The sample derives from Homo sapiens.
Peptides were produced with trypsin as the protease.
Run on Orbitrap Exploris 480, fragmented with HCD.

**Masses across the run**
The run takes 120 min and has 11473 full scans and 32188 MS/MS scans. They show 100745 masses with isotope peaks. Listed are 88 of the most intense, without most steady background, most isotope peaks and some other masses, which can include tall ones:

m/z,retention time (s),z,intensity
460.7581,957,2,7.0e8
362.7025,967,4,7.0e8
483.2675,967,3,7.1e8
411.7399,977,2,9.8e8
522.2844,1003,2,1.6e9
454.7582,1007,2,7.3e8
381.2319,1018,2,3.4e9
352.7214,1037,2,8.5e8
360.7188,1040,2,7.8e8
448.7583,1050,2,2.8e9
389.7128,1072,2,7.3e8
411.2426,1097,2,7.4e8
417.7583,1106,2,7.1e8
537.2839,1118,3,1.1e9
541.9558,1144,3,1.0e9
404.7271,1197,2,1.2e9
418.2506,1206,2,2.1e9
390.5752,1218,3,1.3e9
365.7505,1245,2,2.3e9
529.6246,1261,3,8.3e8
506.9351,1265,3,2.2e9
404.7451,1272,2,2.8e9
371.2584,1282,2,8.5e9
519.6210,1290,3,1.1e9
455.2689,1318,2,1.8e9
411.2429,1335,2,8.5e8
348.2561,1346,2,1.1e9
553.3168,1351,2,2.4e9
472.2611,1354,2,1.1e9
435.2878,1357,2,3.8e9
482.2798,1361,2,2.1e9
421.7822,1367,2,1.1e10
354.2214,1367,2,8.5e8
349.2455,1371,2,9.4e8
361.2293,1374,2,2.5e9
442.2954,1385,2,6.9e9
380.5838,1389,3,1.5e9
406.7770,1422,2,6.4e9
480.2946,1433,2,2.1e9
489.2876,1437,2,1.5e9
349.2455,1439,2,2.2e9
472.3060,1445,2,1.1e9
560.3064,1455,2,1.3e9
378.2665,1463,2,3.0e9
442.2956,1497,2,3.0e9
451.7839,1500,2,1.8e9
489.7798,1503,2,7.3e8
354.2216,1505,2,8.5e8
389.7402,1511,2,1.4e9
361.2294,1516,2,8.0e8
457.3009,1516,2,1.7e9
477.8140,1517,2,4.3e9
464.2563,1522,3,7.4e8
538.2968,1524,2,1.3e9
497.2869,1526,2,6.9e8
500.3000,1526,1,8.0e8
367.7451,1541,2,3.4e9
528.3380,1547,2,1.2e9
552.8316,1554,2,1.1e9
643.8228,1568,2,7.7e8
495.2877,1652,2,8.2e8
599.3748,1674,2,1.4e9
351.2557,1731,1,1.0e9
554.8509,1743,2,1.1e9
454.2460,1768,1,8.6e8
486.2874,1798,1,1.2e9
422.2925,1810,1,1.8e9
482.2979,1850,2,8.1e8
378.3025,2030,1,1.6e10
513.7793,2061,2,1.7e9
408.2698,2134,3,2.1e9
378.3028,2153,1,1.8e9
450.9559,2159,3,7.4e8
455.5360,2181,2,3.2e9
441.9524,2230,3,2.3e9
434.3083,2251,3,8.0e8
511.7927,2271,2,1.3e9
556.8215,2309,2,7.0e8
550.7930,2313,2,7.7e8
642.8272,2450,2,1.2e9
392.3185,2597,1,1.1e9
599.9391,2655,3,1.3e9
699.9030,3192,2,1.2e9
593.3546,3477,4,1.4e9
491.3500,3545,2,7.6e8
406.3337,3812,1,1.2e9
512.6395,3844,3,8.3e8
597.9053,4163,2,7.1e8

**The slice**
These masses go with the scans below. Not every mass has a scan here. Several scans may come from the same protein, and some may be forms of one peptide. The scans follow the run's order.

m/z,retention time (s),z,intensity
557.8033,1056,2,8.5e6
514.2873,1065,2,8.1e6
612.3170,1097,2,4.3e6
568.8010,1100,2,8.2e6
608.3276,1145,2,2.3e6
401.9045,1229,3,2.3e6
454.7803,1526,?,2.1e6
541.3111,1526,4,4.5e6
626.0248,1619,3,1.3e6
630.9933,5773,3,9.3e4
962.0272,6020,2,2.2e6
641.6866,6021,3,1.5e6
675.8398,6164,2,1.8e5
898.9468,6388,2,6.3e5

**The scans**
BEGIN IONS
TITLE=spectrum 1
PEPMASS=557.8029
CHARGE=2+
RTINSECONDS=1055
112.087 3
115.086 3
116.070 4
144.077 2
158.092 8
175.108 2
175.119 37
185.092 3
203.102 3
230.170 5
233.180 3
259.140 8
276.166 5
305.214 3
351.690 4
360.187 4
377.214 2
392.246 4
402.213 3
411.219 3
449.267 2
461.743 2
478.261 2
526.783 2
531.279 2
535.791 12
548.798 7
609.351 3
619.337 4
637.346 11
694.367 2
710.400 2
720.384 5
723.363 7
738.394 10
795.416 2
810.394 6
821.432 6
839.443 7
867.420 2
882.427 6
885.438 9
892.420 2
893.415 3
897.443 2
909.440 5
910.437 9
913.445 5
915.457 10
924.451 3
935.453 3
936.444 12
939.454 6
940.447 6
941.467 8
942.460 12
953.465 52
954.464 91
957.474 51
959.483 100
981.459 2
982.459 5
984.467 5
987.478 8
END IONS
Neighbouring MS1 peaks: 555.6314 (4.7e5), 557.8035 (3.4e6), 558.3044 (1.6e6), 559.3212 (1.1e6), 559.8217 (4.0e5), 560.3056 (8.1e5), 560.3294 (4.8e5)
Putative peptide: (+304.21)-SGSTTTTR (0.99)
Peaks accounted for:
immonium R-NH3	112.087
y1-NH3	158.092
y1	175.119
y2-NH3	259.140
y2	276.166
whole tag	305.214
y3-NH3	360.187
y3	377.214
b1	392.246
b2	449.267
y4	478.261
precursor-H2O++	548.798
a4	609.351
b4-H2O	619.337
b4	637.346
a5	710.400
b5-H2O	720.384
y7	723.363
b5	738.394
b6-H2O	821.432
b6	839.443

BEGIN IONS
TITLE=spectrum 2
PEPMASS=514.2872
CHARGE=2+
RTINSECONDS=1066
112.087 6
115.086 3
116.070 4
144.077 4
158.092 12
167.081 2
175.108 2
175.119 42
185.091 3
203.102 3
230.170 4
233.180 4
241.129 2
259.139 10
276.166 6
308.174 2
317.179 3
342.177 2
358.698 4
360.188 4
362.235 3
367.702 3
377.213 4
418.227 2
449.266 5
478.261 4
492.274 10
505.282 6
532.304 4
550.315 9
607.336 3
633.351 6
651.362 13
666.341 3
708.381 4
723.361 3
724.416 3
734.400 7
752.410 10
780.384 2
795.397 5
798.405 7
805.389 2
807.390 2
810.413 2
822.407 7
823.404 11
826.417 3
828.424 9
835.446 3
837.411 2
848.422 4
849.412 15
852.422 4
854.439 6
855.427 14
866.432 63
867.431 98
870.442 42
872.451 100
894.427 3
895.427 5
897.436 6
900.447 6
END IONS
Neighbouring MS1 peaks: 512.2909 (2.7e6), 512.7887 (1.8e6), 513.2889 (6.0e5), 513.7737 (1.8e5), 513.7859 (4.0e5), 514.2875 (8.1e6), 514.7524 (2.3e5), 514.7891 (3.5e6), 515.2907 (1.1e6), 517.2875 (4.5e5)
Relative to scan 1, this peptide measures about 87.03 Da lighter. Shared peaks include scan 1's y1, y2, y3 and y4. Shifted by that mass: that scan's b2 to 362.235 (b1 here), b4 to 550.315 (b3 here), b5 to 651.362 (b4 here), b6 to 752.410 (b5 here).
Putative peptide: (+304.21)-GSTTTTR (0.99)
Peaks accounted for:
immonium R-NH3	112.087
y1-NH3	158.092
y1	175.119
y2-NH3	259.139
y2	276.166
y3-NH3	360.188
b1	362.235
y3	377.213
b2	449.266
y4	478.261
precursor-H2O++	505.282
b3-H2O	532.304
b3	550.315
b4-H2O	633.351
b4	651.362
y6	666.341
a5	724.416
b5-H2O	734.400
b5	752.410
b6-H2O	835.446

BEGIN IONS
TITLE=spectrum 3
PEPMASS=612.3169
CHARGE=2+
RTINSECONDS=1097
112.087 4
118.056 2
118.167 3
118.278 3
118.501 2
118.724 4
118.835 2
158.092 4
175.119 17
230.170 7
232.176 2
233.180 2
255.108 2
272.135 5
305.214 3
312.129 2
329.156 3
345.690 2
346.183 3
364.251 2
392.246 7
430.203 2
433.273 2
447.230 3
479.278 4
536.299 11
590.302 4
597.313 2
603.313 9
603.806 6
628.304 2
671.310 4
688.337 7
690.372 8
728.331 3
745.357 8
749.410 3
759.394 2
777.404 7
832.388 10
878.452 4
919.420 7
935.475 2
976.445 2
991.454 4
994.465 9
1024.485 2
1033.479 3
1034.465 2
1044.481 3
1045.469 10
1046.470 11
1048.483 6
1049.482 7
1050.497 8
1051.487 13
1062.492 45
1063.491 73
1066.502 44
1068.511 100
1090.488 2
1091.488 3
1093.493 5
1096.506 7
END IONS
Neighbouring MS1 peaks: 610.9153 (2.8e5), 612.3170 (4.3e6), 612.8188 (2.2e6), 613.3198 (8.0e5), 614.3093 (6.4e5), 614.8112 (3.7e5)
Putative peptide: (+304.21)-SSGPGSTGNR (0.99)
Peaks accounted for:
immonium R-NH3	112.087
y1-NH3	158.092
y1	175.119
y2-NH3	272.135
whole tag	305.214
y3-NH3	329.156
y3	346.183
a1	364.251
b1	392.246
y4-NH3	430.203
y4	447.230
b2	479.278
b3	536.299
precursor-H2O++	603.313
precursor-NH3++	603.806
y7-NH3	671.310
y7	688.337
b5	690.372
y8-NH3	728.331
y8	745.357
a6	749.410
b6-H2O	759.394
b6	777.404
y9	832.388
b7	878.452
b8	935.475

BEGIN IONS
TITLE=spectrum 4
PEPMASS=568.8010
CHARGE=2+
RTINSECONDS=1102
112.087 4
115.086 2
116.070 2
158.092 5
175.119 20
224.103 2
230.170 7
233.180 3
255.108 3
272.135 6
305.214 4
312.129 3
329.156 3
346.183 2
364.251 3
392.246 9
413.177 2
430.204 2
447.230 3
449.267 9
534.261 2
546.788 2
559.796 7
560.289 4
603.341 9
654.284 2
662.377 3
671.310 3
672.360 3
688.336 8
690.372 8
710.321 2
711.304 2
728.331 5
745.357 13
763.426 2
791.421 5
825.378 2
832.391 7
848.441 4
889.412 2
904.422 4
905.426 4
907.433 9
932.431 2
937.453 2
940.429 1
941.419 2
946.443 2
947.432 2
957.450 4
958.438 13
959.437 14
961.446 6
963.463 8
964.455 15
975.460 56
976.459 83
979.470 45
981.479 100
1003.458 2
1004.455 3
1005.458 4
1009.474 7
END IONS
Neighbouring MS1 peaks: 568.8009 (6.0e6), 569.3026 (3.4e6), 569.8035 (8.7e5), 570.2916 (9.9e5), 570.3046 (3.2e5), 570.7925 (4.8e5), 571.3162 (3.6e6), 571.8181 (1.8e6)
Relative to scan 3, this peptide measures about 87.03 Da lighter. Shared peaks include scan 3's b1, y1, y3, y4, y7 and y8. Moved by the same mass: that scan's b3 to 449.267 (b2 here), b5 to 603.341 (b4 here), b6 to 690.372 (b5 here), b7 to 791.421 (b6 here), b8 to 848.441 (b7 here).
Putative peptide: (+304.21)-SGPGSTGNR (0.99)
Peaks accounted for:
immonium R-NH3	112.087
y1-NH3	158.092
y1	175.119
y2-NH3	272.135
whole tag	305.214
y3-NH3	329.156
y3	346.183
a1	364.251
b1	392.246
y4-NH3	430.204
y4	447.230
b2	449.267
y5	534.261
precursor-H2O++	559.796
precursor-NH3++	560.289
b4	603.341
a5	662.377
y7-NH3	671.310
b5-H2O	672.360
y7	688.336
b5	690.372
y8-NH3	728.331
y8	745.357
a6	763.426
b6	791.421
b7	848.441

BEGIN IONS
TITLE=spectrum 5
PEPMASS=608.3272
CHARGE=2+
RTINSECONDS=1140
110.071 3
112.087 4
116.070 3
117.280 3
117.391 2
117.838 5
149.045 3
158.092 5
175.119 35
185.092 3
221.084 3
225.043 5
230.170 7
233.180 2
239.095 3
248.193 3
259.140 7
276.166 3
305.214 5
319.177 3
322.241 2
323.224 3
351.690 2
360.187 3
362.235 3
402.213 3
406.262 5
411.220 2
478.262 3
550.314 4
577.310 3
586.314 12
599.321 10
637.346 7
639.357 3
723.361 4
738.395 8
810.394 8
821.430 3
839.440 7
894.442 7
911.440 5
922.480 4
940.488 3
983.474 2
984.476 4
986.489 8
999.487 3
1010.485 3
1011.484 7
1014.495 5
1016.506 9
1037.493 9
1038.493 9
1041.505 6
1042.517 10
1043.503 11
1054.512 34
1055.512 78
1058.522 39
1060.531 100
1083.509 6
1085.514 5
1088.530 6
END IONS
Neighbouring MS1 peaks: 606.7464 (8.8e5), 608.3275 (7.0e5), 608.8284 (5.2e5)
Relative to scan 1, the neutral mass is about 101.05 Da heavier. Recurring here: scan 1's y1, y2, y4 and y7. Shifted by that mass: that scan's b2 to 550.314 (b3 here), b4 to 738.395 (b5 here), b5 to 839.440 (b6 here), b6 to 940.488 (b7 here).
Putative peptide: (+304.21)-TSGSTTTTR (0.99)
Peaks accounted for:
immonium R-NH3	112.087
y1-NH3	158.092
y1	175.119
y2-NH3	259.140
y2	276.166
whole tag	305.214
y3-NH3	360.187
b1	406.262
y4	478.262
b3	550.314
precursor-H2O++	599.321
b4	637.346
y7	723.361
b5	738.395
y8	810.394
b6-H2O	821.430
b6	839.440
b7-H2O	922.480
b7	940.488

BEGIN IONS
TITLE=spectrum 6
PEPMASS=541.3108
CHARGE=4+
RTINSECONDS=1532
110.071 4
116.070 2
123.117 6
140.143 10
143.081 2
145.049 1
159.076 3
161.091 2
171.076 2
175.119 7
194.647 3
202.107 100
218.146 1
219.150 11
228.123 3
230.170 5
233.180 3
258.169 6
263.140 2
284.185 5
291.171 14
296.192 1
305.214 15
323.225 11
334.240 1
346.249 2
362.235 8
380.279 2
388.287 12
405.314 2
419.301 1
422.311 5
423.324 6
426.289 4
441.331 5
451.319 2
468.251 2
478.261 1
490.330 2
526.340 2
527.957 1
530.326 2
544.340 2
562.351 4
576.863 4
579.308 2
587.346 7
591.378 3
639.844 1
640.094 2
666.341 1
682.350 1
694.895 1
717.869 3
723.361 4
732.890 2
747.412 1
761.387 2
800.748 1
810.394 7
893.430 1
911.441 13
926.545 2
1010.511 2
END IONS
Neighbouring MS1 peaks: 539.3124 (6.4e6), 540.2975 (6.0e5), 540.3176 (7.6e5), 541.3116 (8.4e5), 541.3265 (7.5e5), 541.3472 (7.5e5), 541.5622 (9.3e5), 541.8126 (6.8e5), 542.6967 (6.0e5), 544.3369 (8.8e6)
Against scan 5, this peptide measures about 946.57 Da heavier. Shared peaks include that scan's y1, y4, y7 and y8.
Putative peptide: TGK(+304.21)EK(+304.21)VTSGSTTTTR (0.90)
Peaks accounted for:
b2	159.076
y1	175.119
b3++	296.192
whole tag	305.214
y4	478.261
b5++	576.863
y5	579.308
b3	591.378
y6	666.341
y7	723.361
y8	810.394
y9-H2O	893.430
y9	911.441
y10	1010.511

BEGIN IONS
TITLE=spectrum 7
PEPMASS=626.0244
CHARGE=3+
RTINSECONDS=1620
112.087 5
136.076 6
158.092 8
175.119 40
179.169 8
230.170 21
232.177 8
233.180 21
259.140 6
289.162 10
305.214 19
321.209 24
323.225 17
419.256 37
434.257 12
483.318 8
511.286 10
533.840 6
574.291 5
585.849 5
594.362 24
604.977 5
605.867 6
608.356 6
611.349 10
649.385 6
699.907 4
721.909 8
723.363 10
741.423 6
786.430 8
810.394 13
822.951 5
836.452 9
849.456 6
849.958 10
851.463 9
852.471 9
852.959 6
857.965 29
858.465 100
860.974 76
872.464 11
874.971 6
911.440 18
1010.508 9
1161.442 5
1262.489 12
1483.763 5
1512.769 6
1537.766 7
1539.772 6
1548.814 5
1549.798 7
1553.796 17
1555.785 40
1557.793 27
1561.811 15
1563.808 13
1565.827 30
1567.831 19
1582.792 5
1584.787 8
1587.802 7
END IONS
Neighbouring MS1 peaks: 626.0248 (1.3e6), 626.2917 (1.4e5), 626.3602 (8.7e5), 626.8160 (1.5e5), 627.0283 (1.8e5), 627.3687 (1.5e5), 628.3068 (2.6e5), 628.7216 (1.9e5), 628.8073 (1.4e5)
Compared with scan 6, the neutral mass is about 286.16 Da lighter. The peaks in common include that scan's y1, y7, y8, y9 and y10.
Putative peptide: (+304.21)-EK(+304.21)VTSGSTTTTR (0.99)
Peaks accounted for:
immonium R-NH3	112.087
y1-NH3	158.092
y1	175.119
y2-NH3	259.140
whole tag	305.214
b1	434.257
b3++	483.318
b4++	533.840
b6++	605.867
b7++	649.385
b8++	699.907
y11++	721.909
y7	723.363
b9-H2O++	741.423
y8	810.394
y9	911.440
y10	1010.508

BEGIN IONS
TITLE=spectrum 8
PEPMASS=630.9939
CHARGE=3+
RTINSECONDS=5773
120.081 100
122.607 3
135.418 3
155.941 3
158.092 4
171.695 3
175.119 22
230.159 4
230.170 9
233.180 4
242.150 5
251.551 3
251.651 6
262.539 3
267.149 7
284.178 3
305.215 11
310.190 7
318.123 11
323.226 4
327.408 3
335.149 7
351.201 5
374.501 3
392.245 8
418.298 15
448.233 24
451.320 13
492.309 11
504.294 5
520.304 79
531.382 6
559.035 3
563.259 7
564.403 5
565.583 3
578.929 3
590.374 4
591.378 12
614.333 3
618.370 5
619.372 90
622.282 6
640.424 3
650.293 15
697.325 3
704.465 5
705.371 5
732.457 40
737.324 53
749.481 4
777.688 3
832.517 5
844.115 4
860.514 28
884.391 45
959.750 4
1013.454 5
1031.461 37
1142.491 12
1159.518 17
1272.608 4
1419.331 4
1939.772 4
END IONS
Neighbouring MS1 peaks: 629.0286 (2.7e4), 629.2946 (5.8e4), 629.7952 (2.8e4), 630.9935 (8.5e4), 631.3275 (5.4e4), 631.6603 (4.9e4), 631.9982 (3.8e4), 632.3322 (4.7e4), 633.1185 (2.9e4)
Putative peptide: (+304.21)-SQVLQFFSSDIC(+57.02)R (0.99)
Peaks accounted for:
immonium F	120.081
y1-NH3	158.092
y1	175.119
int. LQ	242.150
whole tag	305.215
y2-NH3	318.123
y2	335.149
b1	392.245
y3	448.233
a2	492.309
b2	520.304
y4	563.259
a3	591.378
b3	619.372
y5	650.293
a4	704.465
b4	732.457
y6	737.324
a5	832.517
b5	860.514
y7	884.391
y8-H2O	1013.454
y8	1031.461
y9-NH3	1142.491
y9	1159.518
y10	1272.608

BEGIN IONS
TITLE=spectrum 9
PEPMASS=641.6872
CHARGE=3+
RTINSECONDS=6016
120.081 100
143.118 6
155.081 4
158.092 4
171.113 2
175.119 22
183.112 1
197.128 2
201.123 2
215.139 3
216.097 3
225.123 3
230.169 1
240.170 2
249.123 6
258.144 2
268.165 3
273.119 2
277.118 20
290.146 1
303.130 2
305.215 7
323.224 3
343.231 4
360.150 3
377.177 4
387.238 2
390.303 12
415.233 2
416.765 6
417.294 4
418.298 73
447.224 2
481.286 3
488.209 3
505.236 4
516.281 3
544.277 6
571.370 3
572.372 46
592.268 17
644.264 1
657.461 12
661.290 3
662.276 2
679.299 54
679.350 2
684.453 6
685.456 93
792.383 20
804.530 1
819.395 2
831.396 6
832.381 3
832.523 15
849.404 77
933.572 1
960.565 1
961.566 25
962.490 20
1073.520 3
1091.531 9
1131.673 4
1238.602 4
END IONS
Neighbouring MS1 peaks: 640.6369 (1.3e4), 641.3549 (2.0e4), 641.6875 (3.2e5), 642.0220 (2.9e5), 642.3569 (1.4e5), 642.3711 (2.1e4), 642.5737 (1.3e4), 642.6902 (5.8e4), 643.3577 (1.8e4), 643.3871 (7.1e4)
Putative peptide: (+304.21)-IPGIFELGISSQSDR (0.99)
Peaks accounted for:
immonium F	120.081
int. GI-CO	143.118
int. PG	155.081
y1-NH3	158.092
int. GI	171.113
y1	175.119
int. IS-H2O	183.112
int. IS	201.123
int. SQ	216.097
int. FE-CO	249.123
int. GIS	258.144
int. PGI	268.165
y2-NH3	273.119
int. FE	277.118
y2	290.146
int. SSQ	303.130
whole tag	305.215
y3-NH3	360.150
y3	377.177
a1	390.303
int. PGIF	415.233
b1	418.298
int. GIFE	447.224
y4-NH3	488.209
y4	505.236
int. PGIFE	544.277
b3	572.372
y5	592.268
a4	657.461
y6-H2O	661.290
y6-NH3	662.276
y6	679.299
b4	685.456
y7	792.383
a5	804.530
y8-H2O	831.396
y8-NH3	832.381
b5	832.523
y8	849.404
a6	933.572
b6	961.566
y9	962.490
y10-H2O	1073.520
y10	1091.531
b8	1131.673
y11	1238.602

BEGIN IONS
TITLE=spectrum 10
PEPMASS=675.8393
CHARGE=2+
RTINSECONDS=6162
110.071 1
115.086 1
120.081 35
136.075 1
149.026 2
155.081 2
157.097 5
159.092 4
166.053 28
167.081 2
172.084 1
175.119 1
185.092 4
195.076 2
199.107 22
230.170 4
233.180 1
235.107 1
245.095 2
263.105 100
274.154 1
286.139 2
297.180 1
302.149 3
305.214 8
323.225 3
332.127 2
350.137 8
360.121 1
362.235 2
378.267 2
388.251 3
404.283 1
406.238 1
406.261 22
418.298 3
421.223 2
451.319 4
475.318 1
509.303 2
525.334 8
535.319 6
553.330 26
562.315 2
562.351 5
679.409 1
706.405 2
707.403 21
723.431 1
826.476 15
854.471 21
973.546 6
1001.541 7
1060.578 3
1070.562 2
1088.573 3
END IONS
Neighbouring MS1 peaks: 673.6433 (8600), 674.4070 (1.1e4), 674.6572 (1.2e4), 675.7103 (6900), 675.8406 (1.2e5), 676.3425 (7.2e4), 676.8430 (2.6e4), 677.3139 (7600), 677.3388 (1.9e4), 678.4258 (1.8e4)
Putative peptide: (+304.21)-TFPGFFSPM(+15.99) (0.99)
Peaks accounted for:
immonium F	120.081
int. PG	155.081
int. SP-CO	157.097
y1	166.053
int. SP-H2O	167.081
int. SP	185.092
y2-CH4SO	199.107
int. FS	235.107
y2-H2O	245.095
y2	263.105
y3-CH4SO	286.139
int. FPG	302.149
whole tag	305.214
y3-H2O	332.127
y3	350.137
a1	378.267
b1	406.261
a2	525.334
b2-H2O	535.319
b2	553.330
a4	679.409
b4	707.403
a5	826.476
b5	854.471
a6	973.546
b6	1001.541
a7	1060.578
b7-H2O	1070.562
b7	1088.573

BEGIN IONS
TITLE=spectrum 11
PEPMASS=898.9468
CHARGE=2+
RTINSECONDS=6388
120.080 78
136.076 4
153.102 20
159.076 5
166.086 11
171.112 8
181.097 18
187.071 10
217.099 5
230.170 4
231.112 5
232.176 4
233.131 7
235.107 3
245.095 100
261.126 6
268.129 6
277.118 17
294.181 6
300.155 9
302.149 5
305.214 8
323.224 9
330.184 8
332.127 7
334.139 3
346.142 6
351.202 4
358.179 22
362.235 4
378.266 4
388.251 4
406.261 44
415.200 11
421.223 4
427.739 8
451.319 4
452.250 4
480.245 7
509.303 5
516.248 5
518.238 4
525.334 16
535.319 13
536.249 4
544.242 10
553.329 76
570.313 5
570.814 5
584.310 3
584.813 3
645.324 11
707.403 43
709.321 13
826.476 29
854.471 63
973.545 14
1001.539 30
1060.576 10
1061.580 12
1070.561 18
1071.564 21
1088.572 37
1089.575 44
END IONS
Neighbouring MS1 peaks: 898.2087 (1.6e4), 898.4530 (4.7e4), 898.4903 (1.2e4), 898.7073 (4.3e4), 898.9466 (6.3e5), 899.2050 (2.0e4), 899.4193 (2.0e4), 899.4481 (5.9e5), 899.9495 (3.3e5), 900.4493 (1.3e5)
Compared with scan 10, the neutral mass is about 446.22 Da heavier. Shared peaks include scan 10's b1, b2, b4, b5, b6 and b7. Shifted by that mass: that scan's y2 to 709.321 (y6 here).
Putative peptide: (+304.21)-TFPGFFSPM(+15.99)LGEF (0.80) / (+304.21)-TFPGFFSP(+15.99)MLGEF (0.20)
The peaks do not settle the modification site.
Peaks accounted for under the best match:
immonium F	120.080
int. GE-CO	159.076
y1	166.086
int. LG	171.112
int. GE	187.071
int. PM(+15.99)-CO	217.099
int. M(+15.99)L-CO	233.131
int. FS	235.107
int. PM(+15.99)	245.095
int. M(+15.99)L	261.126
y2-H2O	277.118
int. LGE	300.155
int. FPG	302.149
whole tag	305.214
int. SPM(+15.99)	332.127
y3-H2O	334.139
int. PM(+15.99)L	358.179
a1	378.266
b1	406.261
int. PM(+15.99)LG	415.200
a2	525.334
b2-H2O	535.319
int. PGFFS	536.249
int. PM(+15.99)LGE	544.242
b2	553.329
y6-CH4SO	645.324
b4	707.403
y6	709.321
a5	826.476
b5	854.471
a6	973.545
b6	1001.539
a7	1060.576
a7 13C	1061.580
b7-H2O	1070.561
b7-H2O 13C	1071.564
b7	1088.572
b7 13C	1089.575

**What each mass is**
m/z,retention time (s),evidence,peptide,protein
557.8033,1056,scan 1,(+304.21)-SGSTTTTR,FGA
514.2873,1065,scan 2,(+304.21)-GSTTTTR,FGA
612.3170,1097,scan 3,(+304.21)-SSGPGSTGNR,FGA
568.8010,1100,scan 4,(+304.21)-SGPGSTGNR,FGA
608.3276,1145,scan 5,(+304.21)-TSGSTTTTR,FGA
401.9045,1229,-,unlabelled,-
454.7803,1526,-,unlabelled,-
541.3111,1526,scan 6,TGK(+304.21)EK(+304.21)VTSGSTTTTR,FGA
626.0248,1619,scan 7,(+304.21)-EK(+304.21)VTSGSTTTTR,FGA
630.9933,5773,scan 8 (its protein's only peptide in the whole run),(+304.21)-SQVLQFFSSDIC(+57.02)R,CD36 (rests on one peptide)
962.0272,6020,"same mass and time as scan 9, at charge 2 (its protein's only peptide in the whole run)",(+304.21)-IPGIFELGISSQSDR,C8B (rests on one peptide)
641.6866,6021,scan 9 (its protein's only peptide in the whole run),(+304.21)-IPGIFELGISSQSDR,C8B (rests on one peptide)
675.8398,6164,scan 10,(+304.21)-TFPGFFSPM(+15.99),FGA
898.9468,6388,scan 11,(+304.21)-TFPGFFSPM(+15.99)LGEF (site uncertain),FGA

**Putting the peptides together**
- Scans 1, 2, 3, 4, 5, 6, 7, 10 and 11: 9 peptides of Fibrinogen alpha chain (FGA, P02671). These scans cover residues 299-308, 444-458 and 528-540 of its 866 residues.